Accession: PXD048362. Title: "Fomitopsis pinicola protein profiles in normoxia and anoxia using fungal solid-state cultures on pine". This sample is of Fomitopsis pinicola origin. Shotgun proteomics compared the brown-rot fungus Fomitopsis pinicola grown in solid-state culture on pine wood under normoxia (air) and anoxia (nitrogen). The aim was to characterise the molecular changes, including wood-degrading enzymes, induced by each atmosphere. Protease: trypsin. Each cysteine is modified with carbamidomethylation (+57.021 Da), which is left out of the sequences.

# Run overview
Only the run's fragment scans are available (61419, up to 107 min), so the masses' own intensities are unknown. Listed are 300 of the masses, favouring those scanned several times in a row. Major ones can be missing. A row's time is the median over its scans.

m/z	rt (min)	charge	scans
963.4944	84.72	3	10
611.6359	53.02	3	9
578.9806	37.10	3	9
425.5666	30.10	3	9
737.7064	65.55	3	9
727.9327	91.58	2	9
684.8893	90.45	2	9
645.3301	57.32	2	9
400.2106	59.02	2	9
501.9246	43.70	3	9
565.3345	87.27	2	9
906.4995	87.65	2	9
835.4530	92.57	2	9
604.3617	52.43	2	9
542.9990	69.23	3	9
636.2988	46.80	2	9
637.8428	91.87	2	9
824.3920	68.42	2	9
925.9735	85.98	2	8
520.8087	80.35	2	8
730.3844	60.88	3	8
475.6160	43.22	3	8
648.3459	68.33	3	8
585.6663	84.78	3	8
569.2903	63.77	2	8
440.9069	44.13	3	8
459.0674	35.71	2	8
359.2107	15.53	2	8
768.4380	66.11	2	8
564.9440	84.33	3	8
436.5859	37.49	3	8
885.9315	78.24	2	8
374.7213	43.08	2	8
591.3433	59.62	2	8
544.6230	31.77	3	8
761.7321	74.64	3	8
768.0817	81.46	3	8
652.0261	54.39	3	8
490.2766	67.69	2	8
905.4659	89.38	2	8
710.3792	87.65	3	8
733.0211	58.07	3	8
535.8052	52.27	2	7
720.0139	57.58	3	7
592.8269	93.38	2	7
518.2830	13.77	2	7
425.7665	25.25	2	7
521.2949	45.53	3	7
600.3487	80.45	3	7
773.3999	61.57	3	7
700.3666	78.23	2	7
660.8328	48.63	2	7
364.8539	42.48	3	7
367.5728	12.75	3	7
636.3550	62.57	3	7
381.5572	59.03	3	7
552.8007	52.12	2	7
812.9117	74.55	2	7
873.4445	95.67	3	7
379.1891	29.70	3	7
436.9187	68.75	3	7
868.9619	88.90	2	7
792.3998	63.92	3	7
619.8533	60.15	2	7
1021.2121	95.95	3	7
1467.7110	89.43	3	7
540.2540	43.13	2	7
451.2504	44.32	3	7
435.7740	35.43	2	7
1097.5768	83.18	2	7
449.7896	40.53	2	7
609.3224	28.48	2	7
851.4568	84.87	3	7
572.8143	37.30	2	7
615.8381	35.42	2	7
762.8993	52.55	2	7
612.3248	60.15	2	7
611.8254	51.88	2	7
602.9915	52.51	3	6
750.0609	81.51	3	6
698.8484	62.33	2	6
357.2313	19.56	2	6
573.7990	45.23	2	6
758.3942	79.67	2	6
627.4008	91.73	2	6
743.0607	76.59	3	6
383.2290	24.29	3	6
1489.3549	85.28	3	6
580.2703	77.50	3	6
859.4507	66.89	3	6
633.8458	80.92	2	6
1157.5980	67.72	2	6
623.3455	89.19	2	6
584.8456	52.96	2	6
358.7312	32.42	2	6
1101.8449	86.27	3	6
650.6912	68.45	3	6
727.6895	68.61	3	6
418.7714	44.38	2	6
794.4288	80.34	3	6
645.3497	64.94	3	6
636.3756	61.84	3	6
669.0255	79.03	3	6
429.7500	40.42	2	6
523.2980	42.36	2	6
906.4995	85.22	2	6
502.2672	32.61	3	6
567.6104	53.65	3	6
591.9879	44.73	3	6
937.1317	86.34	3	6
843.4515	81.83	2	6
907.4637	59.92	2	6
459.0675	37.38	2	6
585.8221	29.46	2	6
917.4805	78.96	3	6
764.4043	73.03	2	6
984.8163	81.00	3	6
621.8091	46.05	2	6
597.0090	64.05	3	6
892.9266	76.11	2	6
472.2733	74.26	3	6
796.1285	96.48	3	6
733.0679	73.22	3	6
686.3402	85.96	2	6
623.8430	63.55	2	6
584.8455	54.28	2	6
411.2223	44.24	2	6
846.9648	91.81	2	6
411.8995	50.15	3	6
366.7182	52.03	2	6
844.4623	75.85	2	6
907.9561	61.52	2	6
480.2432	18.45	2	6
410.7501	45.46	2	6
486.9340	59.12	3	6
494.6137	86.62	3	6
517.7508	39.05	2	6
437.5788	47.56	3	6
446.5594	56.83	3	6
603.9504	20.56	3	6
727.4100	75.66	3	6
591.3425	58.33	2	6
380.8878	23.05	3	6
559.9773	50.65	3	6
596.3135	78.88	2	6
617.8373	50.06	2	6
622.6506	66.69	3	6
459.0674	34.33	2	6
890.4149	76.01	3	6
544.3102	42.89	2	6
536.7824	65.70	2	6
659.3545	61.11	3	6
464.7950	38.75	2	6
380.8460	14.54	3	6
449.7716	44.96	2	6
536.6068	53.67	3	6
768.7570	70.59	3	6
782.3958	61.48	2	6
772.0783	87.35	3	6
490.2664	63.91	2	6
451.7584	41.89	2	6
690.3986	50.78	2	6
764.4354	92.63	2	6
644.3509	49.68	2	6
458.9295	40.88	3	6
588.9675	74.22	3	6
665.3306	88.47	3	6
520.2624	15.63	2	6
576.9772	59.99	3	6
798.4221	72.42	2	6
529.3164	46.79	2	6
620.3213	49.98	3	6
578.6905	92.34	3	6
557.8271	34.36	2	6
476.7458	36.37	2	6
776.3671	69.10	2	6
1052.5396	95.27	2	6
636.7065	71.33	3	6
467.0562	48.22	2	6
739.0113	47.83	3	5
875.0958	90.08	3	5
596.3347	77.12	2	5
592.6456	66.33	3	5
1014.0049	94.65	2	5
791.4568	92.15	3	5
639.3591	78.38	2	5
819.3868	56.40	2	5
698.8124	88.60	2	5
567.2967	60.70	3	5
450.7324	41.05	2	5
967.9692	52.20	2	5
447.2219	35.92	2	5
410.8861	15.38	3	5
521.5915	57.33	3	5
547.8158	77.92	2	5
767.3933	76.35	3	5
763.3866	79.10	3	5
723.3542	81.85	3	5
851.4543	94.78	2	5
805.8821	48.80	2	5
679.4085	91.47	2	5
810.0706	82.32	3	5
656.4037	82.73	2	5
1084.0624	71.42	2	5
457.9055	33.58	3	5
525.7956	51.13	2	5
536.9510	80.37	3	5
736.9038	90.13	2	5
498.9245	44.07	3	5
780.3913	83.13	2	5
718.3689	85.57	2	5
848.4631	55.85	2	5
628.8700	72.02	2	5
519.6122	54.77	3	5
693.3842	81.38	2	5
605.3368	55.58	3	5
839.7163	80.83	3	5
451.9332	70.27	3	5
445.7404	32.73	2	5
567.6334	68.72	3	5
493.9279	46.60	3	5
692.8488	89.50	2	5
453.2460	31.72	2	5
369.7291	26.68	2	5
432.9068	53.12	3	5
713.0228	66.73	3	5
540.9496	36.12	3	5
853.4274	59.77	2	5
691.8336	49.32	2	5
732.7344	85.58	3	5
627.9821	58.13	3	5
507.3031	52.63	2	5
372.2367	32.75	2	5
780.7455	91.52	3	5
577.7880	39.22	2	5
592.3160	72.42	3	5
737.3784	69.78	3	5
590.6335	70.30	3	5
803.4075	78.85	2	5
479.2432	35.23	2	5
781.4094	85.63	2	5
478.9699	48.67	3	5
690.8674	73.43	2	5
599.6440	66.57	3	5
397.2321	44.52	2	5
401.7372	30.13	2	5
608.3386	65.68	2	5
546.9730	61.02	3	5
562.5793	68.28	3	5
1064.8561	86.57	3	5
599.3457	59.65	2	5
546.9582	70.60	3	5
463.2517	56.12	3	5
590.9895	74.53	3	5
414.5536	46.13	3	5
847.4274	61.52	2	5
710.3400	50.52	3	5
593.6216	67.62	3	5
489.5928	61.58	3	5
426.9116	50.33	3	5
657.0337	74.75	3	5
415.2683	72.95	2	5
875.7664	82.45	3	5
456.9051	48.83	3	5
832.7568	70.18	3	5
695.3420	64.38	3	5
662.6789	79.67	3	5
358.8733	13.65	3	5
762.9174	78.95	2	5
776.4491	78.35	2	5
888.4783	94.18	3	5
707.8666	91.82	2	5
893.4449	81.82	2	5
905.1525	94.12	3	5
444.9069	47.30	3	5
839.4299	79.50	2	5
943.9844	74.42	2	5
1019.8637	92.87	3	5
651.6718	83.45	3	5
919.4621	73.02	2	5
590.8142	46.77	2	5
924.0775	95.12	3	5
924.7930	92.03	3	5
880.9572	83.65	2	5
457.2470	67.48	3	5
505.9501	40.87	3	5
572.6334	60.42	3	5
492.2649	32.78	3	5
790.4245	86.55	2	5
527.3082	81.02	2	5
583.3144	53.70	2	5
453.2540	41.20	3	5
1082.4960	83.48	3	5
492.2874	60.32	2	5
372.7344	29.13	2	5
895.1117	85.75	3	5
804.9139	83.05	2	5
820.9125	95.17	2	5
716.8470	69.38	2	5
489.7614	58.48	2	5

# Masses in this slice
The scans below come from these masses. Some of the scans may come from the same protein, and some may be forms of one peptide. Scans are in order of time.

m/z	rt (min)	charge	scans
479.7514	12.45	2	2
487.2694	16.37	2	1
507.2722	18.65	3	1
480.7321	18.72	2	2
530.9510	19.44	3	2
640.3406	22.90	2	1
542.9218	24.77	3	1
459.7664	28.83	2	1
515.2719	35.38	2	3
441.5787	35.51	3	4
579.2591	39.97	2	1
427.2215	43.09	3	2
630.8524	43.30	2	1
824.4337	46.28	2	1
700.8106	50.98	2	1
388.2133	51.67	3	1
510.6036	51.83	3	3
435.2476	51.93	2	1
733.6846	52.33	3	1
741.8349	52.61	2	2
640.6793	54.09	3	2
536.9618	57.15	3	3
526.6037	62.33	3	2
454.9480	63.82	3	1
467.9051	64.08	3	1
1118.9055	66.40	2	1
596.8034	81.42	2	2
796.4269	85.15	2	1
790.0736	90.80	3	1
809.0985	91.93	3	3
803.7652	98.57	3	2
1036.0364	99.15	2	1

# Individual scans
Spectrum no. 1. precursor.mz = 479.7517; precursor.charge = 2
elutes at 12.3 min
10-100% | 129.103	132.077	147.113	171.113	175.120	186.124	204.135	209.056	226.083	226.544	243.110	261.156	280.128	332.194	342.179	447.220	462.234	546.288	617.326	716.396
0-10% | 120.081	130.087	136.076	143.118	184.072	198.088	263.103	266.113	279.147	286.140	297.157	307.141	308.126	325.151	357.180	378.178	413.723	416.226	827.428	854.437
Best hit: NQVAVDAGGK, probability 0.99
Protein: Uncharacterized protein (FOMPIDRAFT_161733, S8FP49, Fomitopsis schrenkii)
Peaks accounted for: 129.103: y1-H2O, 130.087: y1-NH3, 143.118: internal VA-CO, 147.113: y1, 171.113: internal VA, 186.124: y2-H2O, 204.135: y2, 226.083: b2-NH3, 243.110: b2, 261.156: y3, 286.140: internal AVD, 325.151: b3-NH3, 332.194: y4, 342.179: b3, 357.180: internal AVDA, 413.723: y9-H2O^2, 447.220: y5, 546.288: y6, 617.326: y7, 716.396: y8, 827.428: y9-NH3

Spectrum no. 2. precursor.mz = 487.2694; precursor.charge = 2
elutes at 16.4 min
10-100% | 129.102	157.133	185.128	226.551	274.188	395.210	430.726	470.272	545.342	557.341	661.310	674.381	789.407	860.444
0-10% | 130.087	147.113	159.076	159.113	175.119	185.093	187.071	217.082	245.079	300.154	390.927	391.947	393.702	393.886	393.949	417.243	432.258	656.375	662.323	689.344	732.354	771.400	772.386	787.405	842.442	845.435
Best hit: LADELREK, probability 0.99
Protein: Uncharacterized protein (FOMPIDRAFT_161733, S8FP49, Fomitopsis schrenkii)
Peaks accounted for: 129.102: y1-H2O, 130.087: y1-NH3, 147.113: y1, 157.133: a2, 159.076: internal AD-CO, 185.128: b2, 187.071: internal AD, 300.154: b3, 395.210: y6^2, 430.726: y7^2, 432.258: y3, 545.342: y4, 656.375: y5-H2O, 674.381: y5, 771.400: y6-H2O, 772.386: y6-NH3, 789.407: y6, 842.442: y7-H2O, 860.444: y7

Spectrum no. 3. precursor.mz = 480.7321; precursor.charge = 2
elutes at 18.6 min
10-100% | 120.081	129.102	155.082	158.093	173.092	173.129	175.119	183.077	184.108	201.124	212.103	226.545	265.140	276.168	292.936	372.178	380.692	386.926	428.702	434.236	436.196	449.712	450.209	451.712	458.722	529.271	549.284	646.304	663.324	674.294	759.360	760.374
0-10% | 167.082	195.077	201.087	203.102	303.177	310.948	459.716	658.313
Best hit: EAPNLCTR, probability 0.99
Protein: Uncharacterized protein (FOMPIDRAFT_161733, S8FP49, Fomitopsis schrenkii)
Peaks accounted for: 158.093: y1-NH3, 173.092: a2, 175.119: y1, 183.077: b2-H2O, 184.108: internal PN-CO, 201.087: b2, 212.103: internal PN, 276.168: y2, 372.178: y6-NH3^2, 380.692: y6^2, 436.196: y3, 549.284: y4, 646.304: y5-NH3, 663.324: y5, 760.374: y6
Further peaks fit a co-eluting peptide: SLTEPEAGR (2+), giving 201.124: b2, 303.177: y3, 529.271: y5, 658.313: y6, 759.360: y7

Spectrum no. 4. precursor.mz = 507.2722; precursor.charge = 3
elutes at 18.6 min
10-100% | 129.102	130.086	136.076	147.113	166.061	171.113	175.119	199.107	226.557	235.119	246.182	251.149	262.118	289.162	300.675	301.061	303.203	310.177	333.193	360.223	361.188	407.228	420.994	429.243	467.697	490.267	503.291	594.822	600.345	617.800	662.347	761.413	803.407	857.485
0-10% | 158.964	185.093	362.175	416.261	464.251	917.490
Best hit: PPHPFESKPSVAAR, probability 0.90
Protein: Uncharacterized protein (FOMPIDRAFT_161733, S8FP49, Fomitopsis schrenkii)
Peaks accounted for: 175.119: y1, 300.675: y6^2, 416.261: y4, 464.251: y9-NH3^2, 503.291: y5, 594.822: y11^2, 600.345: y6

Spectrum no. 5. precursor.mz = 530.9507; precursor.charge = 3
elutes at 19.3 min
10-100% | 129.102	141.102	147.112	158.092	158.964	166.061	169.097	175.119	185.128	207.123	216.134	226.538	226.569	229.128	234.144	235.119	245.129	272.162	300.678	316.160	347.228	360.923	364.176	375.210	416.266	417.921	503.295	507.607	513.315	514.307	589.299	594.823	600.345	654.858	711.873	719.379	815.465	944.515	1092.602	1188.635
Relative to scan 4, the neutral mass is about 71.04 Da heavier. The peaks in common include scan 4's y1, y4, y5, y6, y6^2 and y11^2.
Best hit: APPHPFESKPSVAAR, probability 0.99
Protein: Uncharacterized protein (FOMPIDRAFT_161733, S8FP49, Fomitopsis schrenkii)
Peaks accounted for: 141.102: a2, 158.092: y1-NH3, 169.097: b2, 175.119: y1, 207.123: internal PH-CO, 216.134: internal SK, 229.128: y2-NH3, 235.119: internal PH, 245.129: internal PF, 300.678: y6^2, 416.266: y4, 503.295: y5, 589.299: internal PFESK, 594.823: y11^2, 600.345: y6, 711.873: y13^2, 815.465: y8, 944.515: y9, 1188.635: y11

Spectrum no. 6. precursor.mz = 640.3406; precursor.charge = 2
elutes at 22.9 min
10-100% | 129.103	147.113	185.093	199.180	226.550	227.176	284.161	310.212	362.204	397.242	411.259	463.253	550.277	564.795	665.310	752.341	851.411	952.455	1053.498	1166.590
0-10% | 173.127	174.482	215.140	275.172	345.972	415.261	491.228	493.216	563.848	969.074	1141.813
Best hit: ILTTVSDSTSQK, probability 0.99
Protein: Vacuolar protein sorting/targeting protein 10 (FOMPIDRAFT_101305, S8F7V6, Fomitopsis schrenkii)
Peaks accounted for: 129.103: y1-H2O, 147.113: y1, 199.180: a2, 215.140: internal LT, 227.176: b2, 275.172: y2, 310.212: b3-H2O, 362.204: y3, 411.259: b4-H2O, 463.253: y4, 550.277: y5, 665.310: y6, 752.341: y7, 851.411: y8, 952.455: y9, 1053.498: y10, 1166.590: y11

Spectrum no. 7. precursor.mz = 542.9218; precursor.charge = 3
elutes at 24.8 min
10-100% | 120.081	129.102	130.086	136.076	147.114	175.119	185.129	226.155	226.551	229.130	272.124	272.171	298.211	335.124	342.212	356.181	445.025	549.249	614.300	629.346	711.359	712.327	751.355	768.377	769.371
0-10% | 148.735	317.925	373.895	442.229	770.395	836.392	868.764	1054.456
Best hit: KCIM[Oxidation]YFGPNNNPR, probability 0.99
Protein: Uncharacterized protein (FOMPIDRAFT_161733, S8FP49, Fomitopsis schrenkii)
Peaks accounted for: 120.081: immonium F, 136.076: immonium Y, 175.119: y1, 272.171: y2, 356.181: y6^2, 549.249: b4, 614.300: y5, 711.359: y6, 712.327: b5, 751.355: y7-NH3, 768.377: y7

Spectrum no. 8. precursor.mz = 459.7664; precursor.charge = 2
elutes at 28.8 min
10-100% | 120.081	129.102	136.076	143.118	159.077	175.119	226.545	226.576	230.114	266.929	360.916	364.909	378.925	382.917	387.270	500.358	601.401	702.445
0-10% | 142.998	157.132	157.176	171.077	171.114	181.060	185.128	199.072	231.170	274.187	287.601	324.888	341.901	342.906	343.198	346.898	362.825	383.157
Best hit: ESTTILVR, probability 0.99
Protein: Vacuolar protein sorting/targeting protein 10 (FOMPIDRAFT_101305, S8F7V6, Fomitopsis schrenkii)
Peaks accounted for: 175.119: y1, 199.072: b2-H2O, 274.187: y2, 387.270: y3, 500.358: y4, 601.401: y5, 702.445: y6

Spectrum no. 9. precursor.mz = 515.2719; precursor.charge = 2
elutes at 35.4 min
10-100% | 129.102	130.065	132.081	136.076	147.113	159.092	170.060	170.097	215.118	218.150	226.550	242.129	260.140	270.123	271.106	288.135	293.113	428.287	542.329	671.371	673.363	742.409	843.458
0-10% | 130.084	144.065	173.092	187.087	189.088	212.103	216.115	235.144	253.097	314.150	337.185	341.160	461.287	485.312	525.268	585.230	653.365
Best hit: WTAEGGPLAK, probability 0.99
Protein: Uncharacterized protein (FOMPIDRAFT_161733, S8FP49, Fomitopsis schrenkii)
Peaks accounted for: 129.102: y1-H2O, 130.084: y1-NH3, 147.113: y1, 159.092: immonium W, 173.092: internal TA, 212.103: internal GGP, 218.150: y2, 260.140: a2, 270.123: b2-H2O, 288.135: b2, 341.160: b3-H2O, 428.287: y4, 485.312: y5, 542.329: y6, 653.365: y7-H2O, 671.371: y7, 742.409: y8, 843.458: y9

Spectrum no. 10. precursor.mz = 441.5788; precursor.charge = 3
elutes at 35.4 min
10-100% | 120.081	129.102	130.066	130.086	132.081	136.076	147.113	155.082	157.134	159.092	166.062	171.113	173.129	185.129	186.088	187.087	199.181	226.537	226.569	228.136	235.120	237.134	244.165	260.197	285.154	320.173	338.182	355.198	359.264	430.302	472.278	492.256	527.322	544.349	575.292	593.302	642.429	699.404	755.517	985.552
Best hit: TVHPGTWNAVIK, probability 0.99
Protein: Uncharacterized protein (FOMPIDRAFT_161733, S8FP49, Fomitopsis schrenkii)
Peaks accounted for: 129.102: y1-H2O, 130.086: y1-NH3, 147.113: y1, 155.082: internal PG, 159.092: immonium W, 171.113: internal AV, 173.129: a2, 186.088: internal NA, 235.120: internal HP, 237.134: internal VH, 260.197: y2, 285.154: internal NAV, 320.173: b3-H2O, 338.182: b3, 359.264: y3, 430.302: y4, 492.256: b5, 527.322: y5-NH3, 544.349: y5, 575.292: b6-H2O, 593.302: b6, 985.552: y9

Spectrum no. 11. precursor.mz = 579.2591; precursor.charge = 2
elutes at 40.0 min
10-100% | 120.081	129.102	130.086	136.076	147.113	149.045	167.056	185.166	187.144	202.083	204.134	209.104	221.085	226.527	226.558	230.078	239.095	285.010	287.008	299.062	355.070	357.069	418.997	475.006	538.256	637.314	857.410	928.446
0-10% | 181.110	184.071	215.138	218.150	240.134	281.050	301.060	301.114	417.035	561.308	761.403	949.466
Best hit: NDAGYVDFEK, probability 0.99
Protein: Vacuolar protein sorting/targeting protein 10 (FOMPIDRAFT_101305, S8F7V6, Fomitopsis schrenkii)
Peaks accounted for: 120.081: immonium F, 129.102: y1-H2O, 130.086: y1-NH3, 136.076: immonium Y, 147.113: y1, 202.083: a2, 230.078: b2, 301.114: b3, 538.256: y4, 637.314: y5, 857.410: y7, 928.446: y8

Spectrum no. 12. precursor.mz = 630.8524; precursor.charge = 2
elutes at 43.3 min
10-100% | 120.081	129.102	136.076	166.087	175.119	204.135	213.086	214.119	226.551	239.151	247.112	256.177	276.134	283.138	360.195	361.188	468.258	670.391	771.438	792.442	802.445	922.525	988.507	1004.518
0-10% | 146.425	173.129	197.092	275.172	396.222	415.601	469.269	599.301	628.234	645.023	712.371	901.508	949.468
Best hit: VRPDMPIIYR selected as M+1, probability 0.99
Protein: Uncharacterized protein (FOMPIDRAFT_161733, S8FP49, Fomitopsis schrenkii)
Peaks accounted for: 136.076: immonium Y, 175.119: y1, 239.151: b2-NH3, 256.177: b2, 396.222: b7-H2O^2, 468.258: b4, 599.301: b5, 792.442: y6, 922.525: b8, 1004.518: y8

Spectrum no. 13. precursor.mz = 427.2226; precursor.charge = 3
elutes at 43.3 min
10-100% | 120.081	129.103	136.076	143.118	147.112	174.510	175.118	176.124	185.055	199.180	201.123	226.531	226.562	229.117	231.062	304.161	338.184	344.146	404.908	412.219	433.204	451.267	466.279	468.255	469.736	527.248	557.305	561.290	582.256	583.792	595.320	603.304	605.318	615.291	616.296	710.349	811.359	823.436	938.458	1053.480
Best hit: LLDDLDEYRK, probability 0.70; LIDDLDEYRK, probability 0.25
These differ only by I and L, which have the same mass.
Protein: Uncharacterized protein (FOMPIDRAFT_161733, S8FP49, Fomitopsis schrenkii)
Peaks accounted for, taking the likeliest candidate: 129.103: y1-H2O, 136.076: immonium Y, 147.112: y1, 199.180: a2, 344.146: internal LDD, 412.219: y6^2, 466.279: y3, 469.736: y7^2, 527.248: y8^2, 583.792: y9^2, 595.320: y4, 710.349: y5, 823.436: y6, 938.458: y7, 1053.480: y8

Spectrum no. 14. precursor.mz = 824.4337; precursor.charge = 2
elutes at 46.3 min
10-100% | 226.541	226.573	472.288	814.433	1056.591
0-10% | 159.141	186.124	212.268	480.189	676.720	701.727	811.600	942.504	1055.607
Best hit: NNHNILQGVADPSLR, probability 0.90
Protein: Uncharacterized protein (FOMPIDRAFT_161733, S8FP49, Fomitopsis schrenkii)
Peaks accounted for: 472.288: y4, 480.189: b4, 814.433: y8, 942.504: y9

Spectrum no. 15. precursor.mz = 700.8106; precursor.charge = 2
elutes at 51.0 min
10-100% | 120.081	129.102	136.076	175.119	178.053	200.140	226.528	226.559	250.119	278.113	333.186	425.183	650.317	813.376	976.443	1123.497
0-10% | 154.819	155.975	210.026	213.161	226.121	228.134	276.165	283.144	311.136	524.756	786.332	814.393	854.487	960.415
Best hit: NYFYYTTDTGR, probability 0.99
Protein: Vacuolar protein sorting/targeting protein 10 (FOMPIDRAFT_101305, S8F7V6, Fomitopsis schrenkii)
Peaks accounted for: 120.081: immonium F, 136.076: immonium Y, 175.119: y1, 250.119: a2, 278.113: b2, 333.186: y3, 425.183: b3, 650.317: y6, 813.376: y7, 976.443: y8, 1123.497: y9

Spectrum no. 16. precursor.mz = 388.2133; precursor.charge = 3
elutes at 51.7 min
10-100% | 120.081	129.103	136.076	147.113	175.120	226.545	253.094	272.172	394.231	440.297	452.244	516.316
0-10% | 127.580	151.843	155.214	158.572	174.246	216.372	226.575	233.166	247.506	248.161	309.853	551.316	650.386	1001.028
Best hit: LFDHVVGFTK, probability 0.99
Protein: Vacuolar protein sorting/targeting protein 10 (FOMPIDRAFT_101305, S8F7V6, Fomitopsis schrenkii)
Peaks accounted for: 120.081: immonium F, 129.103: y1-H2O, 147.113: y1, 233.166: a2, 248.161: y2, 394.231: y7^2, 452.244: y4, 551.316: y5, 650.386: y6

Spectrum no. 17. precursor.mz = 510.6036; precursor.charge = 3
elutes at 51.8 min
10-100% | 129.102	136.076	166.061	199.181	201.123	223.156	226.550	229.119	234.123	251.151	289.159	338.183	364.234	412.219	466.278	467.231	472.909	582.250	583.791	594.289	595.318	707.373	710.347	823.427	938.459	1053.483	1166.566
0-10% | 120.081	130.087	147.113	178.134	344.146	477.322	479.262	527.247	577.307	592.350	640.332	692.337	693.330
Best hit: IHLIDDLDEYRK, probability 0.50; IHLLDDLDEYRK, probability 0.50
These differ only by I and L, which have the same mass.
Protein: Uncharacterized protein (FOMPIDRAFT_161733, S8FP49, Fomitopsis schrenkii)
Peaks accounted for, taking the likeliest candidate: 129.102: y1-H2O, 130.087: y1-NH3, 136.076: immonium Y, 147.113: y1, 201.123: internal ID-CO, 223.156: a2, 229.119: internal ID, 251.151: b2, 289.159: y4-H2O^2, 344.146: internal IDD, 364.234: b3, 412.219: y6^2, 466.278: y3, 472.909: y11^3, 477.322: b4, 479.262: internal HLID, 527.247: y8^2, 577.307: y4-H2O, 583.791: y9^2, 592.350: b5, 595.318: y4, 640.332: y10^2, 707.373: b6, 710.347: y5, 823.427: y6, 938.459: y7, 1053.483: y8, 1166.566: y9

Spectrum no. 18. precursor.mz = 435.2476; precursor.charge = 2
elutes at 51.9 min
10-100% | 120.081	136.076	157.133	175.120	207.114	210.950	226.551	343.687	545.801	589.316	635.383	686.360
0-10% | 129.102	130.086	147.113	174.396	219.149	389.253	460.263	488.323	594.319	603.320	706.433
Best hit: YAFVLTR, probability 0.99
Protein: Vacuolar protein sorting/targeting protein 10 (FOMPIDRAFT_101305, S8F7V6, Fomitopsis schrenkii)
Peaks accounted for: 120.081: immonium F, 136.076: immonium Y, 175.120: y1, 207.114: a2, 389.253: y3, 488.323: y4, 594.319: b5, 635.383: y5, 706.433: y6

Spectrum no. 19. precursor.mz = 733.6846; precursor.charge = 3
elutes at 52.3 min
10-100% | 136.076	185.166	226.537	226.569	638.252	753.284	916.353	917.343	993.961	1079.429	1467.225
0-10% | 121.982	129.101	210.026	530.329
Best hit: LVPPVKDSLGNYYDCDSTR, probability 0.90
Protein: Vacuolar protein sorting/targeting protein 10 (FOMPIDRAFT_101305, S8F7V6, Fomitopsis schrenkii)
Peaks accounted for: 136.076: immonium Y, 185.166: a2, 638.252: y5, 753.284: y6, 916.353: y7, 993.961: y17^2, 1079.429: y8

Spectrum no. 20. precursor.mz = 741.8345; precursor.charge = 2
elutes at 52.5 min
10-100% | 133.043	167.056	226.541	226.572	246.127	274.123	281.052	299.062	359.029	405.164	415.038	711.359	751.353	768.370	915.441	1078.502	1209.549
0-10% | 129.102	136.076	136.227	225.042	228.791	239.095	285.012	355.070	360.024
Compared with scan 7, the neutral mass is about 144.09 Da lighter. Recurring here: that scan's y6 and y7. Shifted by that mass: that scan's b4 to 405.164 (b3 here).
Best hit: CIMYFGPNNNPR, probability 0.90
Protein: Uncharacterized protein (FOMPIDRAFT_161733, S8FP49, Fomitopsis schrenkii)
Peaks accounted for: 133.043: a1, 136.076: immonium Y, 246.127: a2, 274.123: b2, 405.164: b3, 711.359: y6, 751.353: y7-NH3, 768.370: y7, 915.441: y8, 1078.502: y9, 1209.549: y10

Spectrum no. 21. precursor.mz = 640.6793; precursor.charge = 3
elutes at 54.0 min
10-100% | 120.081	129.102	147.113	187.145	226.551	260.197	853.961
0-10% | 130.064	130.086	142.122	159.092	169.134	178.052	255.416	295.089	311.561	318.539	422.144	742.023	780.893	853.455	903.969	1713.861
Best hit: LTKEQKDQFDQWILK, probability 0.90
Protein: Uncharacterized protein (FOMPIDRAFT_161733, S8FP49, Fomitopsis schrenkii)
Peaks accounted for: 120.081: immonium F, 129.102: y1-H2O, 130.086: y1-NH3, 147.113: y1, 159.092: immonium W, 187.145: y3^2, 260.197: y2, 780.893: y12-NH3^2, 853.455: y13^2, 853.961: y13^2 iso1, 903.969: y14^2

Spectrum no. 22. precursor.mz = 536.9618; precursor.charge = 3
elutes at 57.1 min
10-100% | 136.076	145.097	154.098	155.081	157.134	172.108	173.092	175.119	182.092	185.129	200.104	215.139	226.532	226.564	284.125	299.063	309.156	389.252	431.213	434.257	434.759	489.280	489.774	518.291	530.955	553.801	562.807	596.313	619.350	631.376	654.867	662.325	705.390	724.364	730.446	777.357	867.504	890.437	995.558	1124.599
Best hit: QATAIEQHVLETLR, probability 0.99
Protein: Uncharacterized protein (FOMPIDRAFT_161733, S8FP49, Fomitopsis schrenkii)
Peaks accounted for: 145.097: internal AT-CO, 155.081: internal AT-H2O, 157.134: internal AI-CO, 172.108: a2, 173.092: internal AT, 175.119: y1, 182.092: b2-H2O, 185.129: internal AI, 200.104: b2, 215.139: internal TL, 284.125: b3-NH3, 389.252: y3, 431.213: b8-H2O^2, 434.257: y7^2, 489.280: y8-H2O^2, 489.774: y8-NH3^2, 518.291: y4, 530.955: precursor-H2O^3, 553.801: y9-H2O^2, 562.807: y9^2, 619.350: y10^2, 631.376: y5, 654.867: y11^2, 705.390: y12^2, 724.364: b7-H2O, 730.446: y6, 867.504: y7, 995.558: y8, 1124.599: y9

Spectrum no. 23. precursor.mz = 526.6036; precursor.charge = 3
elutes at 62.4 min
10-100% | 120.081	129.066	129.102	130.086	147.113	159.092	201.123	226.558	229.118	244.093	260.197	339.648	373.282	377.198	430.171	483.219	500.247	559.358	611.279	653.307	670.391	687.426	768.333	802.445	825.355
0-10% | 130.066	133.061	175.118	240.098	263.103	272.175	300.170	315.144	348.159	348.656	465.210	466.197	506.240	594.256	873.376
Best hit: EQKDQFDQWILK, probability 0.99
Protein: Uncharacterized protein (FOMPIDRAFT_161733, S8FP49, Fomitopsis schrenkii)
Peaks accounted for: 120.081: immonium F, 129.102: y1-H2O, 130.086: y1-NH3, 147.113: y1, 159.092: immonium W, 240.098: b2-H2O, 244.093: internal DQ, 260.197: y2, 263.103: internal FD, 272.175: internal WI-CO, 300.170: internal WI, 315.144: b5^2, 373.282: y3, 430.171: internal DQW, 483.219: b4-H2O, 500.247: internal QKDQ, 559.358: y4, 594.256: b9-H2O^2, 611.279: b5-H2O, 670.391: y5-NH3, 687.426: y5, 802.445: y6, 873.376: b7-H2O
Further peaks fit a co-eluting peptide: DLGDFEAMR (2+), giving 175.118: y1, 229.118: b2, 377.198: y3, 506.240: y4, 653.307: y5, 768.333: y6, 825.355: y7

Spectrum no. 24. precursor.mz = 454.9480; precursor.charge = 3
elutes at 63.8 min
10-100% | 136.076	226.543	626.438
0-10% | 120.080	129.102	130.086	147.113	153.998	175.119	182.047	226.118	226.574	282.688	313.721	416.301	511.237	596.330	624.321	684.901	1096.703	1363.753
Best hit: PQMPGLIPLIKR, probability 0.99
Protein: Uncharacterized protein (FOMPIDRAFT_161733, S8FP49, Fomitopsis schrenkii)
Peaks accounted for: 175.119: y1, 226.118: b2, 313.721: y5^2, 416.301: y3, 511.237: b5, 624.321: b6, 626.438: y5

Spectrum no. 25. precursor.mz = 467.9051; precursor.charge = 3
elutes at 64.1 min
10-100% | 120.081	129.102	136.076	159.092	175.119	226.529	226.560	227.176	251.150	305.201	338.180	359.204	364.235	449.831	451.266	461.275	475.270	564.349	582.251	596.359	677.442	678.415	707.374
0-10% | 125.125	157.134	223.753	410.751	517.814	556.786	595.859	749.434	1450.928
Best hit: IHLIDDLDEYR, probability 0.50; IHLLDDLDEYR, probability 0.50
These differ only by I and L, which have the same mass.
Protein: Uncharacterized protein (FOMPIDRAFT_161733, S8FP49, Fomitopsis schrenkii)
Peaks accounted for, taking the likeliest candidate: 136.076: immonium Y, 175.119: y1, 251.150: b2, 338.180: y2, 364.235: b3, 582.251: y4, 707.374: b6

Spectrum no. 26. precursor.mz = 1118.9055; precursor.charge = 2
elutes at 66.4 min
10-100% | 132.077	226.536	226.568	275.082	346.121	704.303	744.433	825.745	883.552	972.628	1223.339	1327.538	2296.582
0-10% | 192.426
Best hit: NCACSDSDFECEFNYYR, probability 0.60; none of these, probability 0.40
Protein: Vacuolar protein sorting/targeting protein 10 (FOMPIDRAFT_101305, S8F7V6, Fomitopsis schrenkii), if the peptide is right
Peaks accounted for: 275.082: b2, 346.121: b3, 1327.538: y9

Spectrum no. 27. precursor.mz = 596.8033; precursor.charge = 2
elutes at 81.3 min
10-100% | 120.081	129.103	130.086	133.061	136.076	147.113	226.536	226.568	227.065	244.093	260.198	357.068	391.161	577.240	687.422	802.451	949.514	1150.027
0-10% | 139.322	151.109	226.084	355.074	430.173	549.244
Compared with scan 23, this peptide measures about 385.20 Da lighter. Shared peaks include scan 23's y1, y2, y5 and y6.
Best hit: DQFDQWILK, probability 0.99
Protein: Uncharacterized protein (FOMPIDRAFT_161733, S8FP49, Fomitopsis schrenkii)
Peaks accounted for: 120.081: immonium F, 129.103: y1-H2O, 130.086: y1-NH3, 147.113: y1, 226.084: b2-H2O, 227.065: b2-NH3, 244.093: b2, 260.198: y2, 391.161: b3, 430.173: internal DQW, 577.240: internal FDQW, 687.422: y5, 802.451: y6, 949.514: y7

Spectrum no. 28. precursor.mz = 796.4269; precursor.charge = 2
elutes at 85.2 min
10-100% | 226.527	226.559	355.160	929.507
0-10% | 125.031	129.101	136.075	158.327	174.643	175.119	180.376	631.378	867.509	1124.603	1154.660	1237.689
Compared with scan 22, the neutral mass is about 17.02 Da lighter. The peaks in common include that scan's y1, y5, y7 and y9.
Best hit: [Gln->pyro-Glu]-QATAIEQHVLETLR, probability 0.90
Protein: Uncharacterized protein (FOMPIDRAFT_161733, S8FP49, Fomitopsis schrenkii)
Peaks accounted for: 175.119: y1, 355.160: b4, 631.378: y5, 867.509: y7, 1124.603: y9, 1237.689: y10

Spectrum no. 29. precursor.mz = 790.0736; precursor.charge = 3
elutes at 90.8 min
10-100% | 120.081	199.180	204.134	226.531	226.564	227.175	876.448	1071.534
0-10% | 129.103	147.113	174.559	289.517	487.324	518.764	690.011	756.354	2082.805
Best hit: LLSSTDFFDQDLRVEDLGIGK, probability 0.90
Protein: Vacuolar protein sorting/targeting protein 10 (FOMPIDRAFT_101305, S8F7V6, Fomitopsis schrenkii)
Peaks accounted for: 120.081: immonium F, 129.103: y1-H2O, 147.113: y1, 199.180: a2, 204.134: y2, 227.175: b2, 487.324: y5, 876.448: y15^2

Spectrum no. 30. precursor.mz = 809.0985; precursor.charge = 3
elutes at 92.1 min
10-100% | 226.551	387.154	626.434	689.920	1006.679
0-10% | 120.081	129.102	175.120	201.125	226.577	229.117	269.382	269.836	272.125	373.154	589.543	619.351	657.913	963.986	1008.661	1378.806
Best hit: DGVDIAFVDDPQM[Oxidation]PGLIPLIKR, probability 0.90
Protein: Uncharacterized protein (FOMPIDRAFT_161733, S8FP49, Fomitopsis schrenkii)
Peaks accounted for: 120.081: immonium F, 175.120: y1, 272.125: b3, 373.154: internal PQM[Oxidation], 387.154: b4, 626.434: y5, 689.920: y12^2, 1006.679: y9, 1378.806: y12

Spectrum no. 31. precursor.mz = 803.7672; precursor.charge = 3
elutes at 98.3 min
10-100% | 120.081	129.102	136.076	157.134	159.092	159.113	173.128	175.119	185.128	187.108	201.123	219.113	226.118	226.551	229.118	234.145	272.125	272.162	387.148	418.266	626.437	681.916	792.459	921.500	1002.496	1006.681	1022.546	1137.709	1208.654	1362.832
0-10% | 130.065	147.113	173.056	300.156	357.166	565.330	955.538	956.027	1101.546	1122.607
Compared with scan 30, this peptide measures about 15.99 Da lighter. Recurring here: that scan's b3, b4, y1, y5 and y9. Shifted by that mass, divided by the ion's charge: that scan's y12 to 1362.832, y12^2 to 681.916.
Best hit: DGVDIAFVDDPQMPGLIPLIKR, probability 0.90
Protein: Uncharacterized protein (FOMPIDRAFT_161733, S8FP49, Fomitopsis schrenkii)
Peaks accounted for: 120.081: immonium F, 173.056: b2, 175.119: y1, 272.125: b3, 300.156: internal DIA, 387.148: b4, 626.437: y5, 681.916: y12^2, 955.538: y17^2, 1006.681: y9, 1137.709: y10, 1362.832: y12

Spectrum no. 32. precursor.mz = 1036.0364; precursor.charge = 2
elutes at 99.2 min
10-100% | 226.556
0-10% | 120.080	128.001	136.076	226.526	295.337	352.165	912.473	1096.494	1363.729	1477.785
Best hit: FFGLENPLQLISGADFFR, probability 0.60; none of these, probability 0.40
Protein: Vacuolar protein sorting/targeting protein 10 (FOMPIDRAFT_101305, S8F7V6, Fomitopsis schrenkii), if the peptide is right
Peaks accounted for: 120.080: immonium F, 352.165: b3, 912.473: y8, 1363.729: y12, 1477.785: y13

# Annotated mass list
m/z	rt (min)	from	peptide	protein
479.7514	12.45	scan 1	NQVAVDAGGK	Uncharacterized protein (S8FP49)
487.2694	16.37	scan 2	LADELREK	Uncharacterized protein (S8FP49)
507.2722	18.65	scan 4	PPHPFESKPSVAAR	Uncharacterized protein (S8FP49)
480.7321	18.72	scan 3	EAPNLCTR	Uncharacterized protein (S8FP49)
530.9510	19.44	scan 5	APPHPFESKPSVAAR	Uncharacterized protein (S8FP49)
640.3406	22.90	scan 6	ILTTVSDSTSQK	Vacuolar protein sorting/targeting protein 10 (S8F7V6)
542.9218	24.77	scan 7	KCIM[Oxidation]YFGPNNNPR	Uncharacterized protein (S8FP49)
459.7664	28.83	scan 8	ESTTILVR	Vacuolar protein sorting/targeting protein 10 (S8F7V6)
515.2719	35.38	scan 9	WTAEGGPLAK	Uncharacterized protein (S8FP49)
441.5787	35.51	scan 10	TVHPGTWNAVIK	Uncharacterized protein (S8FP49)
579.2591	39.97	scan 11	NDAGYVDFEK	Vacuolar protein sorting/targeting protein 10 (S8F7V6)
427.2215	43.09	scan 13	LLDDLDEYRK (I or L uncertain)	Uncharacterized protein (S8FP49)
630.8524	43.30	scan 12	VRPDMPIIYR selected as M+1	Uncharacterized protein (S8FP49)
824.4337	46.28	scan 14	NNHNILQGVADPSLR	Uncharacterized protein (S8FP49)
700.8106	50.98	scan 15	NYFYYTTDTGR	Vacuolar protein sorting/targeting protein 10 (S8F7V6)
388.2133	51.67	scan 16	LFDHVVGFTK	Vacuolar protein sorting/targeting protein 10 (S8F7V6)
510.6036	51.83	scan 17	IHLIDDLDEYRK (I or L uncertain)	Uncharacterized protein (S8FP49)
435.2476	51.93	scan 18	YAFVLTR	Vacuolar protein sorting/targeting protein 10 (S8F7V6)
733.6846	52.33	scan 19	LVPPVKDSLGNYYDCDSTR	Vacuolar protein sorting/targeting protein 10 (S8F7V6)
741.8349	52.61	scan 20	CIMYFGPNNNPR	Uncharacterized protein (S8FP49)
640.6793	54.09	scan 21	LTKEQKDQFDQWILK	Uncharacterized protein (S8FP49)
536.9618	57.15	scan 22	QATAIEQHVLETLR	Uncharacterized protein (S8FP49)
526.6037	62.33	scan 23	EQKDQFDQWILK	Uncharacterized protein (S8FP49)
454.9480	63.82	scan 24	PQMPGLIPLIKR	Uncharacterized protein (S8FP49)
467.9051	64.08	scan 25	IHLIDDLDEYR (I or L uncertain)	Uncharacterized protein (S8FP49)
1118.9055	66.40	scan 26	NCACSDSDFECEFNYYR (uncertain)	Vacuolar protein sorting/targeting protein 10 (S8F7V6), if the peptide is right
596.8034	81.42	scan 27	DQFDQWILK	Uncharacterized protein (S8FP49)
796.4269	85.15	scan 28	[Gln->pyro-Glu]-QATAIEQHVLETLR	Uncharacterized protein (S8FP49)
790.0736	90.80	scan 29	LLSSTDFFDQDLRVEDLGIGK	Vacuolar protein sorting/targeting protein 10 (S8F7V6)
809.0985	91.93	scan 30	DGVDIAFVDDPQM[Oxidation]PGLIPLIKR	Uncharacterized protein (S8FP49)
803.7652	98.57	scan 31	DGVDIAFVDDPQMPGLIPLIKR	Uncharacterized protein (S8FP49)
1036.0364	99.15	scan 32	FFGLENPLQLISGADFFR (uncertain)	Vacuolar protein sorting/targeting protein 10 (S8F7V6), if the peptide is right

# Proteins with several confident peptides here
- Scans 1, 2, 3, 4, 5, 7, 9, 10, 12, 13, 14, 17, 20, 21, 22, 23, 24, 25, 27, 28, 30 and 31: 20 peptides of Uncharacterized protein (FOMPIDRAFT_161733, S8FP49, Fomitopsis schrenkii). These scans cover residues 2-16, 84-97, 119-126, 211-223, 230-271, 322-351 and 356-397 of its 732 residues.
- Scans 6, 8, 11, 15, 16, 18, 19 and 29: 8 peptides of Vacuolar protein sorting/targeting protein 10 (FOMPIDRAFT_101305, S8F7V6, Fomitopsis schrenkii). These scans cover residues 95-101, 224-244, 524-535, 719-726, 771-781, 900-909, 1000-1009 and 1051-1069 of its 1460 residues. Scans 26 and 32 may belong here too.